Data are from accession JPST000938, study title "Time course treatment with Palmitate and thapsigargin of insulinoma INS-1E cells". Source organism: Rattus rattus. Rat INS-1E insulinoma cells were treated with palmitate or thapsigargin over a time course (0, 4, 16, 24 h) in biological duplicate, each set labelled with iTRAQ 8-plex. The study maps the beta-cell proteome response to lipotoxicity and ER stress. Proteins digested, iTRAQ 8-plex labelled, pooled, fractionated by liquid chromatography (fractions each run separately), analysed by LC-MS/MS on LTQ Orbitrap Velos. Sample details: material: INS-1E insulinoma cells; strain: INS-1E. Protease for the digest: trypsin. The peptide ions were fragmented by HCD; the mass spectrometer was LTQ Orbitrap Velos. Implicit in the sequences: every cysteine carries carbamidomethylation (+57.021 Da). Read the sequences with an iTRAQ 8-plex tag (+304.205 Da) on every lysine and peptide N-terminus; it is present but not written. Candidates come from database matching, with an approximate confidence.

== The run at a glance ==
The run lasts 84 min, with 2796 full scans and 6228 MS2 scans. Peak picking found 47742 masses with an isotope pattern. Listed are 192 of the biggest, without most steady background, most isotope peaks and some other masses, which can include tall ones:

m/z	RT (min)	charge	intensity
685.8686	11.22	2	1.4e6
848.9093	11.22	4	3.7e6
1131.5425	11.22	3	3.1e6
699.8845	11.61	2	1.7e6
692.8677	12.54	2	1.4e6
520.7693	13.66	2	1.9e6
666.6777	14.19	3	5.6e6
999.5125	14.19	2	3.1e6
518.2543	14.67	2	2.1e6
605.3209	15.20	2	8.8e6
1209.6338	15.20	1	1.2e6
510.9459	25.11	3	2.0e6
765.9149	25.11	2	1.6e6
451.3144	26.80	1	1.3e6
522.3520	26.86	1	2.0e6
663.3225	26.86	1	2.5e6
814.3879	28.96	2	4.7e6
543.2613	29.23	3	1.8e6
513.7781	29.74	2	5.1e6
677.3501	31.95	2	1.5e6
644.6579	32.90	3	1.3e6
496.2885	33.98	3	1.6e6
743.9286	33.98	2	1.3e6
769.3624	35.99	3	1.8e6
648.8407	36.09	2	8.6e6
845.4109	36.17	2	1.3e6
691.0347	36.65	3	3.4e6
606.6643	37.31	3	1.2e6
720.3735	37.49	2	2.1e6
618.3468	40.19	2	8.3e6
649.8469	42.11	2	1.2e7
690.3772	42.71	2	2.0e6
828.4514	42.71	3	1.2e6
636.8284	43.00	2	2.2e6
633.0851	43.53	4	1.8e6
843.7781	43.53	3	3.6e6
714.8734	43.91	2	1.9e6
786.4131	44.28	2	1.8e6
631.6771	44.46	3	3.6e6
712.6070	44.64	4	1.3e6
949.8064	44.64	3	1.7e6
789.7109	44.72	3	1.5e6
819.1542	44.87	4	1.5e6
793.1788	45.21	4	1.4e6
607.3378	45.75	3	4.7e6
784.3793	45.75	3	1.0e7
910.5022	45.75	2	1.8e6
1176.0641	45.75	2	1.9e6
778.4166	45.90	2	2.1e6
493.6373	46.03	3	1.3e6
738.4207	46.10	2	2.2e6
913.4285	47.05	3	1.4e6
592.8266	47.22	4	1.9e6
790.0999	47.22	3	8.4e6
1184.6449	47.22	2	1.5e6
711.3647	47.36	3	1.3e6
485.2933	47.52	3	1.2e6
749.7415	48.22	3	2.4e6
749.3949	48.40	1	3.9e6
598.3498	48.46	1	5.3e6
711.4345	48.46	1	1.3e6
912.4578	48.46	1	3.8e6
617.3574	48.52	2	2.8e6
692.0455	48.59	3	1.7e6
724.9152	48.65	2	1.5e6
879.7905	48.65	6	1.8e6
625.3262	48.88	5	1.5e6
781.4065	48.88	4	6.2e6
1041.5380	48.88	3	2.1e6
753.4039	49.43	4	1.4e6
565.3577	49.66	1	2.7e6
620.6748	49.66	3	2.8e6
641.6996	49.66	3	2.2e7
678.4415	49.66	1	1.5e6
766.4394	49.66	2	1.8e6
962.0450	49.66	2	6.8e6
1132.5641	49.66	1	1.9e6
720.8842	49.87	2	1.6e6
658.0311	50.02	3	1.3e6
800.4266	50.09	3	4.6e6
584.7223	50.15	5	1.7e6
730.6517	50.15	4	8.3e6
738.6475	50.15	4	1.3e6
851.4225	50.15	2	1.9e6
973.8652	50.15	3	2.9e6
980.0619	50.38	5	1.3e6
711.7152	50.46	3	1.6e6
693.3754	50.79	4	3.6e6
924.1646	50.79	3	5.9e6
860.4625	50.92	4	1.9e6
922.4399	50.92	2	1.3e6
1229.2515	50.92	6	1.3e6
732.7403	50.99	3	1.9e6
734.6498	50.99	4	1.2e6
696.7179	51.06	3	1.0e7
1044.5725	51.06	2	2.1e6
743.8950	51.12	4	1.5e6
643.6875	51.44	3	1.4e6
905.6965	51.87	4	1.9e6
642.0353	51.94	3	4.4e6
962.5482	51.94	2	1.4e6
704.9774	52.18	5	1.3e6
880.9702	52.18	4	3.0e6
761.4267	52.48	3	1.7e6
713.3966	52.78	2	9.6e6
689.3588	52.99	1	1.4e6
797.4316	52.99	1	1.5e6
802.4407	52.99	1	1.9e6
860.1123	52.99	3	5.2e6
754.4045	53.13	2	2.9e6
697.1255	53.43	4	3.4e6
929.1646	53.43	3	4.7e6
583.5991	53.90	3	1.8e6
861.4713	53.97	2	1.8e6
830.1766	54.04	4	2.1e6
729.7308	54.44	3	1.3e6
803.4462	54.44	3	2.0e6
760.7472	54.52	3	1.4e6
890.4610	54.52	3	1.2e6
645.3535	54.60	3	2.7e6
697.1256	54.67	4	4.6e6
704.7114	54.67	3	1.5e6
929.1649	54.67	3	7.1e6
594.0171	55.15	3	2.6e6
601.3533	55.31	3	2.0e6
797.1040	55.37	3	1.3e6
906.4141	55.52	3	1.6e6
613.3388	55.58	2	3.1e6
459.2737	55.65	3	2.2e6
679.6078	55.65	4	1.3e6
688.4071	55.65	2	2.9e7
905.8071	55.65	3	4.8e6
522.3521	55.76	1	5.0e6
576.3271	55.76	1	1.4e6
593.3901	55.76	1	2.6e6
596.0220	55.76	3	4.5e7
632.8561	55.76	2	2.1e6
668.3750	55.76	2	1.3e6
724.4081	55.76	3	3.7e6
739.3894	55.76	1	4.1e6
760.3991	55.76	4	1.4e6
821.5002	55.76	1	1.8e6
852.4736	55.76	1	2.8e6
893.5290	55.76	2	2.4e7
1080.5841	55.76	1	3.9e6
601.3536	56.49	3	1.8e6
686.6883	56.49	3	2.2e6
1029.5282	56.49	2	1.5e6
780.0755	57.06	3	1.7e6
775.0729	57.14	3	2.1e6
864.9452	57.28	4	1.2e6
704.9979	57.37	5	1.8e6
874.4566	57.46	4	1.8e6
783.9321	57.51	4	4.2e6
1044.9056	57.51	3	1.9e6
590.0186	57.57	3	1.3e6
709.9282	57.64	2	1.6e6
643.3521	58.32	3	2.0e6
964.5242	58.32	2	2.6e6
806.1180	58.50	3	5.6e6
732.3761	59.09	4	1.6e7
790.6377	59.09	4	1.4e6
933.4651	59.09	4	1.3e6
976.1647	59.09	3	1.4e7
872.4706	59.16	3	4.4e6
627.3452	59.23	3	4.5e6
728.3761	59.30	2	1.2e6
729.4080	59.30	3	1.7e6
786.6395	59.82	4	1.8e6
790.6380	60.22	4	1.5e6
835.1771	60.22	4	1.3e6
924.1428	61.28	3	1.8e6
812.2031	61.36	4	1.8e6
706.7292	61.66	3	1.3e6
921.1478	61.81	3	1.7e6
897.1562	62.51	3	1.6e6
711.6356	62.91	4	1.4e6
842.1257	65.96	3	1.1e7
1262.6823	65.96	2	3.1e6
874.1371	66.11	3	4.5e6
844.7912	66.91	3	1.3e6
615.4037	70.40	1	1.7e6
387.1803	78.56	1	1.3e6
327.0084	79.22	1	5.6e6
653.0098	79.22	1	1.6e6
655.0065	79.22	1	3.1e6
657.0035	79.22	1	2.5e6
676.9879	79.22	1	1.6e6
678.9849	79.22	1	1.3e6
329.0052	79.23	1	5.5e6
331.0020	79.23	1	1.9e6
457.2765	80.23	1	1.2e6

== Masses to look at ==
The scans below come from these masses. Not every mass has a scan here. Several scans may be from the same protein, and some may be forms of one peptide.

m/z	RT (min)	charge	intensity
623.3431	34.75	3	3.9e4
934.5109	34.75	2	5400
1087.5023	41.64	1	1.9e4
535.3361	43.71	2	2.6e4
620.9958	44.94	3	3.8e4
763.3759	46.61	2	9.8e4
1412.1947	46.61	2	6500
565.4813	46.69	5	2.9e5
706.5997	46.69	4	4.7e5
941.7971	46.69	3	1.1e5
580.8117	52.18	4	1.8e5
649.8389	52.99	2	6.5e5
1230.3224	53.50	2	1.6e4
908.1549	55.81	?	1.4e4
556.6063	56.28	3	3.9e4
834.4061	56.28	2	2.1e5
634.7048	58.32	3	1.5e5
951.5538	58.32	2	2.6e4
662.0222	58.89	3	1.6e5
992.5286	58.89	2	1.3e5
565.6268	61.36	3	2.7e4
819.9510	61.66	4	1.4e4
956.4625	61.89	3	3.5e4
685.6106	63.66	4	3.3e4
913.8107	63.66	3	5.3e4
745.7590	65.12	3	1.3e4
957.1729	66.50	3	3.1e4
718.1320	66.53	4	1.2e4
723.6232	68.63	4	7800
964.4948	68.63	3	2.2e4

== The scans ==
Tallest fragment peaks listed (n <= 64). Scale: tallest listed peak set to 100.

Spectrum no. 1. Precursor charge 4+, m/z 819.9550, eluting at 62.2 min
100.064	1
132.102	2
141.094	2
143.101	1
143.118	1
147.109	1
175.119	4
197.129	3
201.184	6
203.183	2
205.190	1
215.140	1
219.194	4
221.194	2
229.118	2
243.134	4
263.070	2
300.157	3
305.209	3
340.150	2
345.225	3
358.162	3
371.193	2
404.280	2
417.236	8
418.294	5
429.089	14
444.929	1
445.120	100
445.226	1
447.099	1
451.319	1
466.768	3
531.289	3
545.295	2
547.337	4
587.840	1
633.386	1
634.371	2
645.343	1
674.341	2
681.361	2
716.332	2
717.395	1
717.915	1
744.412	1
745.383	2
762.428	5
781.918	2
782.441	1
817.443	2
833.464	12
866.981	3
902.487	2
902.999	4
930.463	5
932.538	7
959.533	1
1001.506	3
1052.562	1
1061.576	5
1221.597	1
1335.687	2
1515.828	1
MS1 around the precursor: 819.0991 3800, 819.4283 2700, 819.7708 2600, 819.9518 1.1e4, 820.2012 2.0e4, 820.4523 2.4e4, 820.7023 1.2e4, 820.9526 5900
Matched peaks:
175.119 y1 +R
345.225 y3 +GL
545.295 y5 +AE
674.341 y6 +E
745.383 y7 +A
930.463 y9 +GQ
1001.506 y10 +A
717.395 y11 2+ +K
781.918 y12 2+ +E
817.443 y13 2+ +A
866.981 y14 2+ +V
902.487 y15 2+ +A
782.441 y20 3+
418.294 b1 +L
547.337 b2 +E
634.371 b3 +S
762.428 b4 +Q
833.464 b5 +A
932.538 b6 +V
1061.576 b7 +E
229.118 y4-NH3 2+
744.412 b4-H2O
300.157 int AVE
340.150 int ELD-H2O
358.162 int ELD
371.193 int DALA
633.386 int AEK
305.209 cleaved tag
902.999 y15 2+ isotope
Plausible peptides:
1. LESQAVELDALAVAEKAGQAEAEGLR (secure)
From: Coiled-coil alpha-helical rod protein 1 (Cchcr1, A0ABK0L385, Rattus norvegicus)

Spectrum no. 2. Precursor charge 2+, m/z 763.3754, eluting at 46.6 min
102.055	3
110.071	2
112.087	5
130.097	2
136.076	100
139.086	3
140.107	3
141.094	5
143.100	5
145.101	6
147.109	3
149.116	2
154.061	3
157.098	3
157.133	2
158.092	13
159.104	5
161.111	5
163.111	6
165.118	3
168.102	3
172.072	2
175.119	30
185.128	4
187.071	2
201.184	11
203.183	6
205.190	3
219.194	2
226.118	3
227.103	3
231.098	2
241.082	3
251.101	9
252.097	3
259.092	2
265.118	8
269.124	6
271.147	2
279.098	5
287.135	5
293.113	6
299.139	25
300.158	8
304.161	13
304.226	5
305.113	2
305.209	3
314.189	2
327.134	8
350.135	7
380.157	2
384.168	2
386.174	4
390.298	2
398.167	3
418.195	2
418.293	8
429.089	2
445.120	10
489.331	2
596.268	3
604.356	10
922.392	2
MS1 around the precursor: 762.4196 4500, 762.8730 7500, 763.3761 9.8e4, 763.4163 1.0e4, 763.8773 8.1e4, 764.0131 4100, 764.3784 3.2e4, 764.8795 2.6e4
Matched peaks:
175.119 y1 +R
304.161 y2 +E
596.268 y4 +YE
922.392 y6 +YY
418.293 b1 +I
489.331 b2 +A
604.356 b3 +D
158.092 y1-NH3
287.135 y2-NH3
390.298 a1
187.071 int AD
231.098 int EE-CO
241.082 int EE-H2O
251.101 int DY-CO
259.092 int EE
265.118 int YE-CO
279.098 int DY
293.113 int YE
299.139 int YY-CO
327.134 int YY
350.135 int ADY
102.055 imm(E)
112.087 imm(R-NH3)
136.076 imm(Y)
305.209 cleaved tag
Plausible peptides:
1. IADYYYEER (secure)
From: Nucleoporin NUP188 (Nup188, F1LRC6, Rattus norvegicus)

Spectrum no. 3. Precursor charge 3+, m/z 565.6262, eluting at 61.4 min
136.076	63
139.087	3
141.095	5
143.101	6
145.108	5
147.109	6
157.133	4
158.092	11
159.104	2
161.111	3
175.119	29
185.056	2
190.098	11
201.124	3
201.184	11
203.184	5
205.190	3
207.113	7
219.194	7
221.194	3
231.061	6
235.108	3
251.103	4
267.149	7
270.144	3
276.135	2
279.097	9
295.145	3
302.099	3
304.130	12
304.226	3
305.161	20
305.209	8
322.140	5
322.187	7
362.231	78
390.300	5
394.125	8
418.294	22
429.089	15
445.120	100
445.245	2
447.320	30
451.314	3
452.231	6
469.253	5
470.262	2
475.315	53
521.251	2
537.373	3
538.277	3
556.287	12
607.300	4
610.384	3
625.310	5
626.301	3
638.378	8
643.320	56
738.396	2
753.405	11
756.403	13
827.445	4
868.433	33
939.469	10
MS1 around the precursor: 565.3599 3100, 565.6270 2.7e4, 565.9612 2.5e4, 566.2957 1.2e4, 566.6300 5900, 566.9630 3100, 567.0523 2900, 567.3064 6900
Matched peaks:
175.119 y1 +R
322.187 y2 +F
469.253 y3 +F
556.287 y4 +S
643.320 y5 +S
756.403 y6 +I
827.445 y7 +A
362.231 b1 +G
475.315 b2 +I
638.378 b3 +Y
753.405 b4 +D
868.433 b5 +D
939.469 b6 +A
158.092 y1-NH3
305.161 y2-NH3
452.231 y3-NH3
538.277 y4-H2O
625.310 y5-H2O
626.301 y5-NH3
738.396 y6-H2O
447.320 a2
610.384 a3
201.124 int IS
207.113 int SF-CO
231.061 int DD
235.108 int SF
251.103 int YD-CO
267.149 int FF-CO
279.097 int YD
295.145 int FF
302.099 int DDA
304.130 int SSF-H2O
322.140 int SSF
394.125 int YDD
136.076 imm(Y)
305.209 cleaved tag
470.262 y3 isotope
Plausible peptides:
1. GIYDDAISSFFR (secure)
From: Tubulin, epsilon 1 (Tube1, D3ZRL5, Rattus norvegicus)

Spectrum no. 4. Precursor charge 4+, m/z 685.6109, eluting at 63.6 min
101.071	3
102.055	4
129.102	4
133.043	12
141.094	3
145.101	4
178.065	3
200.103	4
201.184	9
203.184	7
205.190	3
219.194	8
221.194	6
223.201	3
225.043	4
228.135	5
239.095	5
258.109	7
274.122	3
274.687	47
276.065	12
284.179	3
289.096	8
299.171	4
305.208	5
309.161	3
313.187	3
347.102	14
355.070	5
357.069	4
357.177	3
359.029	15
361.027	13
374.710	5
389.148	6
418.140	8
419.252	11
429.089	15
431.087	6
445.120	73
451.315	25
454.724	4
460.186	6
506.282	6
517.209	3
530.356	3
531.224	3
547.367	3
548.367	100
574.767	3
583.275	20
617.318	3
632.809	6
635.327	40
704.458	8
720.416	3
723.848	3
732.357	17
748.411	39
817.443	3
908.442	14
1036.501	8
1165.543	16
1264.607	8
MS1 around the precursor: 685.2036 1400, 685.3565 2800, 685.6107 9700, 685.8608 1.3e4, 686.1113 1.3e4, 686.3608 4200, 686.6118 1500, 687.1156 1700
Matched peaks:
451.315 y1 +K
548.367 y2 +P
274.687 y2 2+
704.458 y4 +GV
419.252 b1 +N
506.282 b2 +S
635.327 b3 +E
748.411 b4 +I
908.442 b5 +C
1036.501 b6 +Q
1165.543 b7 +E
1264.607 b8 +V
530.356 y2-H2O
617.318 b3-H2O
720.416 a4
200.103 int QA
228.135 int VQ
258.109 int QE
274.122 int IC
276.065 int CD
289.096 int CQ
299.171 int VQA
313.187 int QAI
347.102 int CDA
357.177 int QEV
389.148 int ICD
418.140 int CQE
460.186 int AICD
517.209 int CQEV
531.224 int EICQ
101.071 imm(Q)
102.055 imm(E)
133.043 imm(C(cam))
305.208 cleaved tag
Plausible peptides:
1. NSEICQEVQAICDALGVPK (secure)
From: Family with sequence similarity 98, member B (Fam98b, D4AE02, Rattus norvegicus)

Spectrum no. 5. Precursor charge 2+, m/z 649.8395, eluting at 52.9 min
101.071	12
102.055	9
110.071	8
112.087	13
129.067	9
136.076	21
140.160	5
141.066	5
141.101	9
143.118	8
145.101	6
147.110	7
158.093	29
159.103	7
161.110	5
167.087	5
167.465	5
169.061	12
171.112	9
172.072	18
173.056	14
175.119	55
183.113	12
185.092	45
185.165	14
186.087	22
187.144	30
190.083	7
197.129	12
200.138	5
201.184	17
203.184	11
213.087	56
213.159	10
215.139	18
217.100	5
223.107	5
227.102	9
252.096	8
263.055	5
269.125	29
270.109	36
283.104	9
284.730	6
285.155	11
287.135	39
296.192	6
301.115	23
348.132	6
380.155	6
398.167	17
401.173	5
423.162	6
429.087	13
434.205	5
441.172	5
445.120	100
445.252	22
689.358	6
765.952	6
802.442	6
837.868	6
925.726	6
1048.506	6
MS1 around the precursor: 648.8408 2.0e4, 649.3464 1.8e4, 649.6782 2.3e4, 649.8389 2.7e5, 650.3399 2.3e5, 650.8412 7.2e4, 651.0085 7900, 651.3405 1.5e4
Matched peaks: none
Plausible peptides: unassigned

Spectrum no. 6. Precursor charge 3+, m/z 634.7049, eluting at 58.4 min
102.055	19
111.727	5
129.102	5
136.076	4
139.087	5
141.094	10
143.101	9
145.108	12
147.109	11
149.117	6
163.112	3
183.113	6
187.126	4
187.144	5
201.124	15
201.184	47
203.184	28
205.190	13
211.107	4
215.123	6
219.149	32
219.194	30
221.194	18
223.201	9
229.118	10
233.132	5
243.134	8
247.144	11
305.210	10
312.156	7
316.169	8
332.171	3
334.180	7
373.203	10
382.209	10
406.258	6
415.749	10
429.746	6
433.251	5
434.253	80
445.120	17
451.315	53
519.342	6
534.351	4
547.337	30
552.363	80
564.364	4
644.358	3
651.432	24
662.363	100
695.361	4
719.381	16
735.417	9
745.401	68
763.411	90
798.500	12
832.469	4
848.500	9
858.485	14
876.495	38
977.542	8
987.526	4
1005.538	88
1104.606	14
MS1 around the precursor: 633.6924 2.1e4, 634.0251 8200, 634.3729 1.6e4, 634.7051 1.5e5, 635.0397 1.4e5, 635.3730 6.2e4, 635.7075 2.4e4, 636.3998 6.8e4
Matched peaks:
451.315 y1 +K
552.363 y2 +T
651.432 y3 +V
798.500 y4 +F
434.253 b1 +E
547.337 b2 +L
662.363 b3 +D
763.411 b4 +T
876.495 b5 +I
1005.538 b6 +E
1104.606 b7 +V
534.351 y2-H2O
644.358 b3-H2O
745.401 b4-H2O
858.485 b5-H2O
987.526 b6-H2O
406.258 a1
519.342 a2
735.417 a4
848.500 a5
977.542 a6
183.113 int VT-H2O
201.124 int VT
219.149 int VF-CO
229.118 int LD
243.134 int IE
247.144 int VF
102.055 imm(E)
305.210 cleaved tag
Plausible peptides:
1. ELDTIEVFVTK (secure)
From: Alpha/beta hydrolase domain-containing protein 17A (Abhd17a, Q5XIJ5, Rattus norvegicus)

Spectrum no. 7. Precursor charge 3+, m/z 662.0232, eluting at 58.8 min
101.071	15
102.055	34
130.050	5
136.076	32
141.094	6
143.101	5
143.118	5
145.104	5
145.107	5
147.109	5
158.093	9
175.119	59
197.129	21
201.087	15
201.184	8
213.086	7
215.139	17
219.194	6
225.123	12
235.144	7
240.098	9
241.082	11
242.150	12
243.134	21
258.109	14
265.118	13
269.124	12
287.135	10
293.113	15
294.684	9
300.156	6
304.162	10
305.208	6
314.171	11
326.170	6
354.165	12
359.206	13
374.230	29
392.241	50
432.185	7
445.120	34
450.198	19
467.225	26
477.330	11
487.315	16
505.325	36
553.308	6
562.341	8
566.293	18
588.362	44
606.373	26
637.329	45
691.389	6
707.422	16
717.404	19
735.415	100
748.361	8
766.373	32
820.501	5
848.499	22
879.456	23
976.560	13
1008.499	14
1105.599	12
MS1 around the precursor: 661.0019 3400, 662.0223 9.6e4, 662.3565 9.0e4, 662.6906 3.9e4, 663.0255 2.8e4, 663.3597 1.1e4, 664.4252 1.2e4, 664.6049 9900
Matched peaks:
175.119 y1 +R
304.162 y2 +E
467.225 y3 +Y
566.293 y4 +V
637.329 y5 +A
766.373 y6 +E
879.456 y7 +L
1008.499 y8 +E
392.241 b1 +S
505.325 b2 +L
606.373 b3 +T
735.415 b4 +E
848.499 b5 +L
976.560 b6 +Q
1105.599 b7 +E
158.093 y1-NH3
287.135 y2-NH3
450.198 y3-NH3
748.361 y6-H2O
487.315 b2-H2O
588.362 b3-H2O
717.404 b4-H2O
477.330 a2
707.422 a4
820.501 a5
197.129 int LT-H2O
201.087 int EA
215.139 int LT
225.123 int EL-H2O
240.098 int QE-H2O
242.150 int LQ
243.134 int EL
258.109 int QE
265.118 int YE-CO
293.113 int YE
300.156 int EAV
314.171 int LEA
101.071 imm(Q)
102.055 imm(E)
136.076 imm(Y)
305.208 cleaved tag
Plausible peptides:
1. SLTELQELEAVYER (secure)
From: Conserved oligomeric Golgi complex subunit 4 (Cog4, A6IZ72, Rattus norvegicus)

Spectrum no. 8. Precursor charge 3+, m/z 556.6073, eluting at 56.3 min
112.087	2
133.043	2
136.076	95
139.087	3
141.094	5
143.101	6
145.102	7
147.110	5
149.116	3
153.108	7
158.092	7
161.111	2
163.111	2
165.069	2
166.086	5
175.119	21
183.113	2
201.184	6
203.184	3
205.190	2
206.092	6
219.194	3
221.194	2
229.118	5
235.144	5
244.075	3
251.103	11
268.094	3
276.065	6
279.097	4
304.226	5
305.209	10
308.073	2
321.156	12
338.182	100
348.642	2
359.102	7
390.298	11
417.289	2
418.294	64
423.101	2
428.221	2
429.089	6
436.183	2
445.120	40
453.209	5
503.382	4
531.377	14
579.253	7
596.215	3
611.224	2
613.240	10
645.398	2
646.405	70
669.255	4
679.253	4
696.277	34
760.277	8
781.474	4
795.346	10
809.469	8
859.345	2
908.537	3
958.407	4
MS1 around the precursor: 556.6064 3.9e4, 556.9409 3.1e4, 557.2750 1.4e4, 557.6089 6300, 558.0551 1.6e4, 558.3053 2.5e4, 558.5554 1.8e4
Matched peaks:
175.119 y1 +R
338.182 y2 +Y
453.209 y3 +D
613.240 y4 +C
760.277 y5 +M[+15.9949]
859.345 y6 +V
418.294 b1 +L
531.377 b2 +L
646.405 b3 +D
809.469 b4 +Y
908.537 b5 +V
158.092 y1-NH3
321.156 y2-NH3
436.183 y3-NH3
596.215 y4-NH3
696.277 y5-CH4SO
795.346 y6-CH4SO
958.407 y7-CH4SO
390.298 a1
503.382 a2
781.474 a4
229.118 int LD
251.103 int DY-CO
276.065 int CD
279.097 int DY
308.073 int M[+15.9949]C
423.101 int M[+15.9949]CD
112.087 imm(R-NH3)
133.043 imm(C(cam))
136.076 imm(Y)
305.209 cleaved tag
Plausible peptides:
1. LLDYVM[+15.9949]CDYR (secure)
From: Trafficking protein particle complex subunit 11 (Trappc11, D3ZHI8, Rattus norvegicus)

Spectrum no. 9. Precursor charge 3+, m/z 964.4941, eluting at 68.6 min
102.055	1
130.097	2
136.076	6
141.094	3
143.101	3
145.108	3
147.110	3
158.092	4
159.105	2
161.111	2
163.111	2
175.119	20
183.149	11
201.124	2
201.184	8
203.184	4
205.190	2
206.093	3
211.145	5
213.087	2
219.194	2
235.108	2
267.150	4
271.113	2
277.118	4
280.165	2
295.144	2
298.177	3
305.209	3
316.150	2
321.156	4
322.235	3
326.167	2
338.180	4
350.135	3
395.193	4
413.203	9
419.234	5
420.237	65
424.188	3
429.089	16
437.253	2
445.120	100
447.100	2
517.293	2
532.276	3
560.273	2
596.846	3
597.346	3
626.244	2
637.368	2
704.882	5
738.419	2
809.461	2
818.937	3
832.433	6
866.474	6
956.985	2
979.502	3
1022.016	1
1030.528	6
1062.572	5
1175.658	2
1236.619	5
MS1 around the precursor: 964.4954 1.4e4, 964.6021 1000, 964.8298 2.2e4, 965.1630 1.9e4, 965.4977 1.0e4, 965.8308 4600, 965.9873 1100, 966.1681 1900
Matched peaks:
175.119 y1 +R
338.180 y2 +Y
437.253 y3 +V
637.368 y5 +SI
738.419 y6 +T
809.461 y7 +A
866.474 y8 +G
596.846 y11 2+ +LGR
704.882 y13 2+ +SE
818.937 y15 2+ +VE
956.985 y17 2+ +FE
1030.528 y18 2+ +F
1236.619 y22 2+
420.237 b1 +D
517.293 b2 +P
832.433 b5 +LSD
979.502 b6 +F
158.092 y1-NH3
321.156 y2-NH3
419.234 y3-H2O
1062.572 y10-NH3
1175.658 y11-NH3
1022.016 y18-NH3 2+
183.149 int PL-CO
201.124 int LS
211.145 int PL
267.150 int FF-CO
277.118 int FE
280.165 int PLS-H2O
295.144 int FF
298.177 int PLS
316.150 int LSD
350.135 int SDF
413.203 int PLSD
424.188 int FFE
560.273 int PLSDF
102.055 imm(E)
136.076 imm(Y)
305.209 cleaved tag
597.346 y11 2+ isotope
Plausible peptides:
1. DPLSDFFEVESELGRGATSIVYR (secure)
From: Calcium/calmodulin-dependent protein kinase type IV (Camk4, P13234, Rattus norvegicus)

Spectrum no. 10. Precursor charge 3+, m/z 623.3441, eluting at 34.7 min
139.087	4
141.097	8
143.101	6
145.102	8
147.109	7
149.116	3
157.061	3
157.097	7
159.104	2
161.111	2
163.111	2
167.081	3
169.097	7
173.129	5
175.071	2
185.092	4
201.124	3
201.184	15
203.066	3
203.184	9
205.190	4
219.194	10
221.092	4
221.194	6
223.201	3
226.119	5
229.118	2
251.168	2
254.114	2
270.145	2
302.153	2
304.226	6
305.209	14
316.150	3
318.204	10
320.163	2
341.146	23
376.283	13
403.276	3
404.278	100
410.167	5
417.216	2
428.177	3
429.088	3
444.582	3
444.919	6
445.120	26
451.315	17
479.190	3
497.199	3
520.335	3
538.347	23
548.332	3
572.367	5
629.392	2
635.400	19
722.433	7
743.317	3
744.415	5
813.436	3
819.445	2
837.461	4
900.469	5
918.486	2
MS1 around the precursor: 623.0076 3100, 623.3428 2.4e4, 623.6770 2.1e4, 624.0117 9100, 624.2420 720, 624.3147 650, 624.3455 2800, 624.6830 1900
Matched peaks:
451.315 y1 +K
538.347 y2 +S
635.400 y3 +P
318.204 y3 2+
722.433 y4 +S
837.461 y5 +D
404.278 b1 +V
572.367 b3 +PA
629.392 b4 +G
744.415 b5 +D
918.486 b7 +SS
520.335 y2-H2O
819.445 y5-H2O
813.436 b6-H2O
900.469 b7-H2O
376.283 a1
157.061 int SS-H2O
157.097 int SP-CO
167.081 int SP-H2O
169.097 int PA
173.129 int SL-CO
175.071 int SS
185.092 int SP
201.124 int SL
203.066 int DS
226.119 int PAG
229.118 int LD
316.150 int SLD
341.146 int PAGD
428.177 int PAGDS
305.209 cleaved tag
Plausible peptides:
1. VPAGDSSLDSPSK (secure)
From: Supervillin (Svil, A0A8I6GFU3, Rattus norvegicus)

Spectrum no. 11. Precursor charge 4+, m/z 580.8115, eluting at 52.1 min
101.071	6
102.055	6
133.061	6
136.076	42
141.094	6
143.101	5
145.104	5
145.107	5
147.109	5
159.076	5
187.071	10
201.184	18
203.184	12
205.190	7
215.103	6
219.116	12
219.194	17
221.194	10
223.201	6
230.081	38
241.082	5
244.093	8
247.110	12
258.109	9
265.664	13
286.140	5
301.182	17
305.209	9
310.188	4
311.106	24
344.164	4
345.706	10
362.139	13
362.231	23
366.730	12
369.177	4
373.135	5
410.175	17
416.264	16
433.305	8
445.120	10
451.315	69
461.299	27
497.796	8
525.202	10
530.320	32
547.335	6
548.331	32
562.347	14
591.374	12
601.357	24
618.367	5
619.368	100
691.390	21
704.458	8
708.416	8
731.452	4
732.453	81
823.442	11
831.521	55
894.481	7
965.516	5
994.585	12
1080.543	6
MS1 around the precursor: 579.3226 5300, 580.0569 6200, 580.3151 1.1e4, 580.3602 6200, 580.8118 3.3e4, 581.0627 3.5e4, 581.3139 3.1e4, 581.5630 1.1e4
Matched peaks:
451.315 y1 +K
708.416 y3 +QE
823.442 y4 +D
894.481 y5 +A
965.516 y6 +A
1080.543 y7 +D
362.231 b1 +G
461.299 b2 +V
548.331 b3 +S
619.368 b4 +A
732.453 b5 +I
831.521 b6 +V
994.585 b7 +Y
562.347 y2-H2O
691.390 y3-NH3
345.706 y3-H2O 2+
530.320 b3-H2O
601.357 b4-H2O
433.305 a2
591.374 a4
704.458 a5
159.076 int SA
187.071 int DA
215.103 int VD
219.116 int M[+15.9949]V-CO
244.093 int DQ
247.110 int M[+15.9949]V
258.109 int QE
286.140 int VDA
311.106 int YM[+15.9949]
362.139 int M[+15.9949]VD
373.135 int DQE
410.175 int VYM[+15.9949]
525.202 int YM[+15.9949]VD
101.071 imm(Q)
102.055 imm(E)
136.076 imm(Y)
305.209 cleaved tag
Plausible peptides:
1. GVSAIVYM[+15.9949]VDAADQEK (secure)
From: Similar to ADP-ribosylation factor-like 10B (Predicted) (Arl8a, A6ICE2, Rattus norvegicus)

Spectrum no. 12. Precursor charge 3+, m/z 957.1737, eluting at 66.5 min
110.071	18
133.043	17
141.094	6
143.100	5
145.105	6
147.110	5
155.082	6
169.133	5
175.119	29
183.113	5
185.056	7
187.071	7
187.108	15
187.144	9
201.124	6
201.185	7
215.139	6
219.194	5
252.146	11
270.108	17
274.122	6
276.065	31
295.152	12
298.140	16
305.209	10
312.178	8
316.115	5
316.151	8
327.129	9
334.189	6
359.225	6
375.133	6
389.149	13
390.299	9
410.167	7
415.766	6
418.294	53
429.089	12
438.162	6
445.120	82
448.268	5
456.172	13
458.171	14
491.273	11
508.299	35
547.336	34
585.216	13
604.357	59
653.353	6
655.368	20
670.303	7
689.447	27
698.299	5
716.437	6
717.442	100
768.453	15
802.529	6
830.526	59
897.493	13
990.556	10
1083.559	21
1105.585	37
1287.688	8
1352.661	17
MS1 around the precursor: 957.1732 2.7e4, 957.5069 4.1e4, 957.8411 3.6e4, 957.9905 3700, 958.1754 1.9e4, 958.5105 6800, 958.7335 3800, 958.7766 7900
Matched peaks:
175.119 y1 +R
312.178 y2 +H
508.299 y4 +PV
655.368 y5 +F
768.453 y6 +I
897.493 y7 +E
1083.559 y9 +GE
1352.661 y12 +PGD
418.294 b1 +I
547.336 b2 +E
604.357 b3 +G
717.442 b4 +L
830.526 b5 +L
990.556 b6 +C
1105.585 b7 +D
295.152 y2-NH3
491.273 y4-NH3
1287.688 b9-H2O
390.299 a1
689.447 a4
802.529 a5
155.082 int PG
183.113 int VT-H2O
187.071 int EG
187.144 int TL-CO
201.124 int VT
215.139 int TL
270.108 int PGD
274.122 int LC
276.065 int CD
298.140 int DVT-H2O
316.115 int GEE
316.151 int DVT
327.129 int PGDG
334.189 int PVH
375.133 int CDV
389.149 int LCD
456.172 int PGDGE
585.216 int PGDGEE
110.071 imm(H)
133.043 imm(C(cam))
305.209 cleaved tag
Plausible peptides:
1. IEGLLCDVTLVPGDGEEIFPVHR (secure)
From: Kelch-like 9 (Drosophila) (Klhl9, B5DEL5, Rattus norvegicus)

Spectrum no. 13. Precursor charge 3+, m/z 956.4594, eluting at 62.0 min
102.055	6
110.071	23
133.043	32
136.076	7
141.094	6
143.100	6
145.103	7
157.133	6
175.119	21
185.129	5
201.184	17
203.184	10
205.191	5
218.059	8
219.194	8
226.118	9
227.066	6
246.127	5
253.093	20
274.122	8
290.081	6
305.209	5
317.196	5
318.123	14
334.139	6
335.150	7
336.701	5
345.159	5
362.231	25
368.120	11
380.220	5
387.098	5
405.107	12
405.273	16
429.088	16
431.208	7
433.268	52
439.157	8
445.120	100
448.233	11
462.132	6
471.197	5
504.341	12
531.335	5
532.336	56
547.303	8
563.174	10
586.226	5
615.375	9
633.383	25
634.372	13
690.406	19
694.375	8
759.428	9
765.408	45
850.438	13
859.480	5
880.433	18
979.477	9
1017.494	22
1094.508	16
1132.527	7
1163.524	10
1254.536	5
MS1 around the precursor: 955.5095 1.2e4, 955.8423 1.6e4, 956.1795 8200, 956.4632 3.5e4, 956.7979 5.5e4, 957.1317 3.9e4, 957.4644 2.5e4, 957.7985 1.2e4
Matched peaks:
175.119 y1 +R
335.150 y2 +C
448.233 y3 +L
547.303 y4 +V
694.375 y5 +F
765.408 y6 +A
880.433 y7 +D
1017.494 y8 +H
1132.527 y9 +D
362.231 b1 +G
433.268 b2 +A
532.336 b3 +V
633.383 b4 +T
690.406 b5 +G
850.438 b6 +C
979.477 b7 +E
1094.508 b8 +D
1254.536 b9 +C
318.123 y2-NH3
431.208 y3-NH3
615.375 b4-H2O
405.273 a2
504.341 a3
157.133 int LA-CO
185.129 int LA
218.059 int GC
246.127 int CL-CO
253.093 int DH
274.122 int CL
290.081 int CE
334.139 int DAF
345.159 int CLA
368.120 int DHD
387.098 int CED-H2O
405.107 int CED
439.157 int DHDA
462.132 int GCED
471.197 int HDAF
102.055 imm(E)
110.071 imm(H)
133.043 imm(C(cam))
305.209 cleaved tag
Plausible peptides:
1. GAVTGCEDCLAALLDHDAFVLCR (secure)
From: Ankyrin repeat domain 52 (Ankrd52, D4ACT4, Rattus norvegicus)

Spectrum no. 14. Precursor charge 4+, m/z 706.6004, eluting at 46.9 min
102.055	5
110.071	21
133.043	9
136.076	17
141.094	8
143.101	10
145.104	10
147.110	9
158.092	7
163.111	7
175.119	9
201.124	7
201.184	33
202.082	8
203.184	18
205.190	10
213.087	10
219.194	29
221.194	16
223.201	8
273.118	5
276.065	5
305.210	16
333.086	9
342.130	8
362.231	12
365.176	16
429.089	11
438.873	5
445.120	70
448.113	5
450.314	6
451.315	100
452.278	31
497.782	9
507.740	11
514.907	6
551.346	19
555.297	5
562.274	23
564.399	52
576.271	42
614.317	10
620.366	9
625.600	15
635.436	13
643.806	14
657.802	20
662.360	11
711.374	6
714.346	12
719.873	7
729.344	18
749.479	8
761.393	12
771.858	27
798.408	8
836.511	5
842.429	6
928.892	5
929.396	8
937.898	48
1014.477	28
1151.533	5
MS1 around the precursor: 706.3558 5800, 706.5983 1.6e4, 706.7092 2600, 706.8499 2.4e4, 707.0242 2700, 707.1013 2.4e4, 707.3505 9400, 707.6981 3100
Matched peaks:
451.315 y1 +K
564.399 y2 +L
635.436 y3 +A
749.479 y4 +N
836.511 y5 +S
362.231 b1 +G
614.317 b3 +HD
729.344 b4 +D
365.176 b4 2+
842.429 b5 +L
1014.477 b7 +GD
507.740 b7 2+
1151.533 b8 +H
576.271 b8 2+
657.802 b9 2+ +Y
438.873 b9 3+
714.346 b10 2+ +L
771.858 b11 2+ +D
514.907 b11 3+
937.898 b14 2+ +CGD
625.600 b14 3+
928.892 b14-H2O 2+
201.124 int LS
202.082 int SN
273.118 int SNA
276.065 int DC
333.086 int DCG
448.113 int DCGD
110.071 imm(H)
133.043 imm(C(cam))
136.076 imm(Y)
305.210 cleaved tag
929.396 b14-H2O 2+ isotope
Plausible peptides:
1. GHDDLGDHYLDCGDLSNALK (secure)
From: COP9 signalosome complex subunit 1 (Gps1, P97834, Rattus norvegicus)

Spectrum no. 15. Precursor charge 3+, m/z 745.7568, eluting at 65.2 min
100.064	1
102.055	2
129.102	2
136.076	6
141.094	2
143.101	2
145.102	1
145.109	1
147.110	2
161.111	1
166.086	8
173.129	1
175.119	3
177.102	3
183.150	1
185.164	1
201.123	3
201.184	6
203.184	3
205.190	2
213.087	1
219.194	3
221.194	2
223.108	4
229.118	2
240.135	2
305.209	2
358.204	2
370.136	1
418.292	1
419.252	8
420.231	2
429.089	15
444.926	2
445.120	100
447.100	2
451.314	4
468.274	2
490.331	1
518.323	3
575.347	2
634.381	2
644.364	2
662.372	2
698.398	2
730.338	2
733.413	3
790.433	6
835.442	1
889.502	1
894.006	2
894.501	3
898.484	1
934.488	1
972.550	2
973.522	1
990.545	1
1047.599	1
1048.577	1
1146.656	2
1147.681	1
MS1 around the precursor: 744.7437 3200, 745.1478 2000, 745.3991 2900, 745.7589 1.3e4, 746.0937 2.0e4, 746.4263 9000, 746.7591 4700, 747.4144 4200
Matched peaks:
166.086 y1 +F
223.108 y2 +G
835.442 y7
934.488 y8 +V
1047.599 y9 +I
1146.656 y10 +V
419.252 b1 +N
518.323 b2 +V
575.347 b3 +G
662.372 b4 +S
733.413 b5 +A
790.433 b6 +G
889.502 b7 +V
990.545 b8 +T
894.006 b15 2+
644.364 b4-H2O
972.550 b8-H2O
973.522 b8-NH3
490.331 a2
634.381 a4
305.209 cleaved tag
894.501 b15 2+ isotope
Plausible peptides:
1. NVGSAGVTVVIVRDDLLGF (secure)
From: Phosphoserine aminotransferase (Psat1, A0A0G2KAC0, Rattus norvegicus)

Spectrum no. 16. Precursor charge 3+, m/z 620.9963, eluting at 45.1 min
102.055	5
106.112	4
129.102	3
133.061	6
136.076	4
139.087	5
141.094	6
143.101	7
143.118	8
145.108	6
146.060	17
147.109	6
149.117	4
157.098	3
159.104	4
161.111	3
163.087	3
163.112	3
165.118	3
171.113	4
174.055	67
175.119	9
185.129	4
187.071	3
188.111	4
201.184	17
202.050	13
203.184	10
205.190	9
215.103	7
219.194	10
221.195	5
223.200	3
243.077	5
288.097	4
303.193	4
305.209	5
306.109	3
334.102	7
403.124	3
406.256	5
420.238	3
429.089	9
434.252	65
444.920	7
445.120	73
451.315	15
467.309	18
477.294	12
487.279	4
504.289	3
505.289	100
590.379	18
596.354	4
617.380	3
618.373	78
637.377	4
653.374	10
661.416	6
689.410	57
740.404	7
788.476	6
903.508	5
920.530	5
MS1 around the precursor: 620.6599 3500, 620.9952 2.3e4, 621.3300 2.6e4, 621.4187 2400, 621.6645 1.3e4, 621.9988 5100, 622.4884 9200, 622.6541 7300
Matched peaks: none
Plausible peptides: no peptide assigned

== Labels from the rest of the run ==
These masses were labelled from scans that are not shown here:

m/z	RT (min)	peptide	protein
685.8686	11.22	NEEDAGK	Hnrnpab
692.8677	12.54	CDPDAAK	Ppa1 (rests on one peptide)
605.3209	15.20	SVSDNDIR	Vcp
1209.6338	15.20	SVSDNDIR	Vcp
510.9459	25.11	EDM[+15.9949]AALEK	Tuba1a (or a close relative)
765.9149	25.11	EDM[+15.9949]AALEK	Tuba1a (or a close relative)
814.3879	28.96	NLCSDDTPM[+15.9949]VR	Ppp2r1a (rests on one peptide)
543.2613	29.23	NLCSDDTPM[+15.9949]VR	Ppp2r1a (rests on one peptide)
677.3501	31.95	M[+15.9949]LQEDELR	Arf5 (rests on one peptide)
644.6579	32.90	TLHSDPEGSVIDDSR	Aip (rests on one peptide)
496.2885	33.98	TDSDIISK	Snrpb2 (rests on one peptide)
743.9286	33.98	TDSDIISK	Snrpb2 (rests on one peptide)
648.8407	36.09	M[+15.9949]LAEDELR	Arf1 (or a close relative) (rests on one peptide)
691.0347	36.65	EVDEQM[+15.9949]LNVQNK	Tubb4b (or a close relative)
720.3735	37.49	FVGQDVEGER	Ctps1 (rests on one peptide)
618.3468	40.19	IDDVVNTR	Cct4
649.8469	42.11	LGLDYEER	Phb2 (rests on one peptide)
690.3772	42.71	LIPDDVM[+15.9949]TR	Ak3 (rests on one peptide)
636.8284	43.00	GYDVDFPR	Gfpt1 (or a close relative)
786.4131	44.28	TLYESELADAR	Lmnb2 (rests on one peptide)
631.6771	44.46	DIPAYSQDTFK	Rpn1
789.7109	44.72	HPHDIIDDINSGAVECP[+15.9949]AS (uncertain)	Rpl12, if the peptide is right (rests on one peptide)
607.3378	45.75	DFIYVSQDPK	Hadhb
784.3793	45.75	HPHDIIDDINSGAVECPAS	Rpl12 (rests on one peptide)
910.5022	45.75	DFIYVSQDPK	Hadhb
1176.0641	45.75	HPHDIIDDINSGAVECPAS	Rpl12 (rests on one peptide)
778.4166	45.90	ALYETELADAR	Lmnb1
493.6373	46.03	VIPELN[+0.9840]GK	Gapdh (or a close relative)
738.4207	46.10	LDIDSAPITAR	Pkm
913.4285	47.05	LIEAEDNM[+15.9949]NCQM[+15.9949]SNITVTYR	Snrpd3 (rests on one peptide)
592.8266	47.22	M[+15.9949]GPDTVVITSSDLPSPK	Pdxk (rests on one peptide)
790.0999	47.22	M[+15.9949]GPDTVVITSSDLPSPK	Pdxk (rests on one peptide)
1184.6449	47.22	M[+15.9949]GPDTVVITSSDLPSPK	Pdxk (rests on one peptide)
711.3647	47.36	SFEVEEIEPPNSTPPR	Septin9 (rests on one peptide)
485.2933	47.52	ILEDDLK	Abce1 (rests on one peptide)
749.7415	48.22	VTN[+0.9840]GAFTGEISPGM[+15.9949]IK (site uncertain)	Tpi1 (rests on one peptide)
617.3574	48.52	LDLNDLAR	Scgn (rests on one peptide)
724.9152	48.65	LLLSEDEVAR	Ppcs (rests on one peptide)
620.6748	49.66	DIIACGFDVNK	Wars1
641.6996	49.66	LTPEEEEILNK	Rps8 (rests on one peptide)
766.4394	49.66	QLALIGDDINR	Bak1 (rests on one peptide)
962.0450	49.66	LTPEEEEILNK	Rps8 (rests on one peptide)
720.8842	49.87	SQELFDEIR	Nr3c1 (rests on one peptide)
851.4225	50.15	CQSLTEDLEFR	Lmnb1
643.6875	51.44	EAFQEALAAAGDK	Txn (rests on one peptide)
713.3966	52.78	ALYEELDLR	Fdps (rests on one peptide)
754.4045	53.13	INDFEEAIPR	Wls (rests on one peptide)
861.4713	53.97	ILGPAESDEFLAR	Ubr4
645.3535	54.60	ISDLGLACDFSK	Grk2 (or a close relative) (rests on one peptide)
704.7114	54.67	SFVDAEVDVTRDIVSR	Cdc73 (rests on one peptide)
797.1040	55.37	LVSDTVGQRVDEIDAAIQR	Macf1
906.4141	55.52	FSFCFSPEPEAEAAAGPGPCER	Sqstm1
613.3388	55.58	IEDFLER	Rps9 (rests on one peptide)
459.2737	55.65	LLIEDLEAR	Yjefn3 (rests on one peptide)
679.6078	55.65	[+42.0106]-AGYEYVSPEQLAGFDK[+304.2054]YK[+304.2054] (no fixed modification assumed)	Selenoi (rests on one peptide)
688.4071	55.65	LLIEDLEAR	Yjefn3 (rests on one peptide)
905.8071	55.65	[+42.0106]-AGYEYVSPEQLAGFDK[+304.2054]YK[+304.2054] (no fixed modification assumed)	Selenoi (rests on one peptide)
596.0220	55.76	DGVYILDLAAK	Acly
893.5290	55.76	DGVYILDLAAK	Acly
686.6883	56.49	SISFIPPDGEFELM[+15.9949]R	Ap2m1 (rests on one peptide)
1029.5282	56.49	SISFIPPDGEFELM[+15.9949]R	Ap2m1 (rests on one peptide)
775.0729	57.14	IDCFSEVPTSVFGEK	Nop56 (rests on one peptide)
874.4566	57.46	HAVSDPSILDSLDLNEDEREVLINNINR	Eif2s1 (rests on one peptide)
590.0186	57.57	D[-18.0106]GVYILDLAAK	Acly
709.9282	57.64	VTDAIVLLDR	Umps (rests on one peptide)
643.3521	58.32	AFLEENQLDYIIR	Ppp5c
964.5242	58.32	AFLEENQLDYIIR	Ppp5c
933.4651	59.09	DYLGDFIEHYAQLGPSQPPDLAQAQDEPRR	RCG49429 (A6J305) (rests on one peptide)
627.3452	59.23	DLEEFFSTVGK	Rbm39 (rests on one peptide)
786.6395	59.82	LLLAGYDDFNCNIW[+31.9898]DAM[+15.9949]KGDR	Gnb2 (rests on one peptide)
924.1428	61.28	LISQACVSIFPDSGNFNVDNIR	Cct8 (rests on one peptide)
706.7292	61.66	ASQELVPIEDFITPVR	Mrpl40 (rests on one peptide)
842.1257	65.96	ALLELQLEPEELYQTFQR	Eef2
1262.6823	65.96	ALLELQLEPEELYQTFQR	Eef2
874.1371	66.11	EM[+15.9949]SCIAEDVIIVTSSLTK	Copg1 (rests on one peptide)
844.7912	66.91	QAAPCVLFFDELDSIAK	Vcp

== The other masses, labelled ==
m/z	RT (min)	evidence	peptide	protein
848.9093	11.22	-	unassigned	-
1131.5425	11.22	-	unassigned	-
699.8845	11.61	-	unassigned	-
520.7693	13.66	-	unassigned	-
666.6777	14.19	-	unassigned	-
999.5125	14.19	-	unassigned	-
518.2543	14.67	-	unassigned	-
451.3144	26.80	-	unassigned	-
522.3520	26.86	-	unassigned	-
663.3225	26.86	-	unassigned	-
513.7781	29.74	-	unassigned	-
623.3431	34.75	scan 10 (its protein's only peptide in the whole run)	VPAGDSSLDSPSK	Svil (rests on one peptide)
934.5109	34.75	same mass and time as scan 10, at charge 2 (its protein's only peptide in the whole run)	VPAGDSSLDSPSK	Svil (rests on one peptide)
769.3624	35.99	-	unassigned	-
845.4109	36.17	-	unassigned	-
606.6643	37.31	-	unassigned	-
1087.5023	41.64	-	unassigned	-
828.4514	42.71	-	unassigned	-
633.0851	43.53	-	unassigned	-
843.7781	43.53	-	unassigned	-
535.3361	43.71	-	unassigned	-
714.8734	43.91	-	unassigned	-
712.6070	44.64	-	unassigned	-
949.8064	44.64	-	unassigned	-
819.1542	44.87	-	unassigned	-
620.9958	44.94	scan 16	unassigned	-
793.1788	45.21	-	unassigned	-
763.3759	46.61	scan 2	IADYYYEER	Nup188
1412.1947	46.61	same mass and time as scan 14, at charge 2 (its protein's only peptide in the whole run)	GHDDLGDHYLDCGDLSNALK	Gps1 (rests on one peptide)
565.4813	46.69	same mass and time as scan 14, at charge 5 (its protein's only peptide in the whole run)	GHDDLGDHYLDCGDLSNALK	Gps1 (rests on one peptide)
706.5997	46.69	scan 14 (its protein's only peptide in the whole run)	GHDDLGDHYLDCGDLSNALK	Gps1 (rests on one peptide)
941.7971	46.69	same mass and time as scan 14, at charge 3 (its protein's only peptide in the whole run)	GHDDLGDHYLDCGDLSNALK	Gps1 (rests on one peptide)
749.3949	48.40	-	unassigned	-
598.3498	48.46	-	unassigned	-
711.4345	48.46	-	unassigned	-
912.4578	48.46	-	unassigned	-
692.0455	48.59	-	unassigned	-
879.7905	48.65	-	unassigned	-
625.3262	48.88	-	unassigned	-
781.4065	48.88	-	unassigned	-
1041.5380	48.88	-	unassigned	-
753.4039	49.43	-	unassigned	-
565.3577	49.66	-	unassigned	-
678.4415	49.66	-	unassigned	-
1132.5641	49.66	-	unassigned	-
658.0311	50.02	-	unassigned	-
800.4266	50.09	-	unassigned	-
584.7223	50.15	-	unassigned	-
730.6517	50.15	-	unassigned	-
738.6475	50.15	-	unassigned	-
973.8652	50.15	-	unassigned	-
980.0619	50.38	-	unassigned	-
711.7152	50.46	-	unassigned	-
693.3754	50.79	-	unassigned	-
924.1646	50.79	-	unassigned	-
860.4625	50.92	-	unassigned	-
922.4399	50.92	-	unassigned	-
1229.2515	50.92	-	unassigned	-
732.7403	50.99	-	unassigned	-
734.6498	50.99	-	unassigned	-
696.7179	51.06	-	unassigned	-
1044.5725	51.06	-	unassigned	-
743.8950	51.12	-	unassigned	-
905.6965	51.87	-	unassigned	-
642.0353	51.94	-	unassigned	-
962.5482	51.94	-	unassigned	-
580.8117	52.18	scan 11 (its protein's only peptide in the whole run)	GVSAIVYM[+15.9949]VDAADQEK	Arl8a (rests on one peptide)
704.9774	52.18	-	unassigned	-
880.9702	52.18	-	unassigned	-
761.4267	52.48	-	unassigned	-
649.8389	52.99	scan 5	unassigned	-
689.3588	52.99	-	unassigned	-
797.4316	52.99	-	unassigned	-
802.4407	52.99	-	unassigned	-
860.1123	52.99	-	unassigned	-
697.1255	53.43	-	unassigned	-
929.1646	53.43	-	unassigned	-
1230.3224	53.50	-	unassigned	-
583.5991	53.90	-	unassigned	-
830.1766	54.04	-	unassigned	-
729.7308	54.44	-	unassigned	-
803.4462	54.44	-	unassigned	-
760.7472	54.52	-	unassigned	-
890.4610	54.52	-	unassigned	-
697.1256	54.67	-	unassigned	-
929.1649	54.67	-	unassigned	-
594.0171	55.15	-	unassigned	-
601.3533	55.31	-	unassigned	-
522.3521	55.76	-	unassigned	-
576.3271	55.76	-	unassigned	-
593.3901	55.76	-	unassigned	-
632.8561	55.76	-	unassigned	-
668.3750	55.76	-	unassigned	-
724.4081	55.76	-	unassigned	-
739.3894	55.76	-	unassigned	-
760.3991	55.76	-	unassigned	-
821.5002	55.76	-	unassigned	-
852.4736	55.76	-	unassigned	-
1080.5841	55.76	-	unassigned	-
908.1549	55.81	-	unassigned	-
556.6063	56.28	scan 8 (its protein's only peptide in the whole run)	LLDYVM[+15.9949]CDYR	Trappc11 (rests on one peptide)
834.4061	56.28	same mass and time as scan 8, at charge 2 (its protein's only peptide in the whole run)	LLDYVM[+15.9949]CDYR	Trappc11 (rests on one peptide)
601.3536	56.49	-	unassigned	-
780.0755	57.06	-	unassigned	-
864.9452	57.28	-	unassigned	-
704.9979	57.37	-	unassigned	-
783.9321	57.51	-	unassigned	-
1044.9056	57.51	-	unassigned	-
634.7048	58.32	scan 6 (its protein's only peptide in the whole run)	ELDTIEVFVTK	Abhd17a (rests on one peptide)
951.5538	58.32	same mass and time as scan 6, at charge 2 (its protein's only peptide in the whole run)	ELDTIEVFVTK	Abhd17a (rests on one peptide)
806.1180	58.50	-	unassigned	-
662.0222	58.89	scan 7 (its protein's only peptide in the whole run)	SLTELQELEAVYER	Cog4 (rests on one peptide)
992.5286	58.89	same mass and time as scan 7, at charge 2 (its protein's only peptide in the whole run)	SLTELQELEAVYER	Cog4 (rests on one peptide)
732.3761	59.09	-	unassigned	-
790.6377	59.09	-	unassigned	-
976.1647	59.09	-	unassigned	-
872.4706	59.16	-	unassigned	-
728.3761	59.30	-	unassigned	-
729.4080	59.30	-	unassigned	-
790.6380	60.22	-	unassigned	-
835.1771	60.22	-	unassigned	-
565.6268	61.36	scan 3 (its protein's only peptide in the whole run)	GIYDDAISSFFR	Tube1 (rests on one peptide)
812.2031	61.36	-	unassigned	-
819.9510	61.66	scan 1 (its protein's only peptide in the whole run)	LESQAVELDALAVAEKAGQAEAEGLR	Cchcr1 (rests on one peptide)
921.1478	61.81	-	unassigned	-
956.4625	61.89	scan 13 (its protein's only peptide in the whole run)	GAVTGCEDCLAALLDHDAFVLCR	Ankrd52 (rests on one peptide)
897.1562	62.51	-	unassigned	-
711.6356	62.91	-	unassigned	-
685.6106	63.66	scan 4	NSEICQEVQAICDALGVPK	Fam98b
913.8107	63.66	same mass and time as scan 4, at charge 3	NSEICQEVQAICDALGVPK	Fam98b
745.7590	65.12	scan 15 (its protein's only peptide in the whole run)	NVGSAGVTVVIVRDDLLGF	Psat1 (rests on one peptide)
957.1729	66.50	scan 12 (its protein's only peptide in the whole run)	IEGLLCDVTLVPGDGEEIFPVHR	Klhl9 (rests on one peptide)
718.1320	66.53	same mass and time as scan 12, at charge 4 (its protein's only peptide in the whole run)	IEGLLCDVTLVPGDGEEIFPVHR	Klhl9 (rests on one peptide)
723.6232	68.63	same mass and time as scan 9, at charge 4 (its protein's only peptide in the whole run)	DPLSDFFEVESELGRGATSIVYR	Camk4 (rests on one peptide)
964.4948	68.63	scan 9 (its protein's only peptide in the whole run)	DPLSDFFEVESELGRGATSIVYR	Camk4 (rests on one peptide)
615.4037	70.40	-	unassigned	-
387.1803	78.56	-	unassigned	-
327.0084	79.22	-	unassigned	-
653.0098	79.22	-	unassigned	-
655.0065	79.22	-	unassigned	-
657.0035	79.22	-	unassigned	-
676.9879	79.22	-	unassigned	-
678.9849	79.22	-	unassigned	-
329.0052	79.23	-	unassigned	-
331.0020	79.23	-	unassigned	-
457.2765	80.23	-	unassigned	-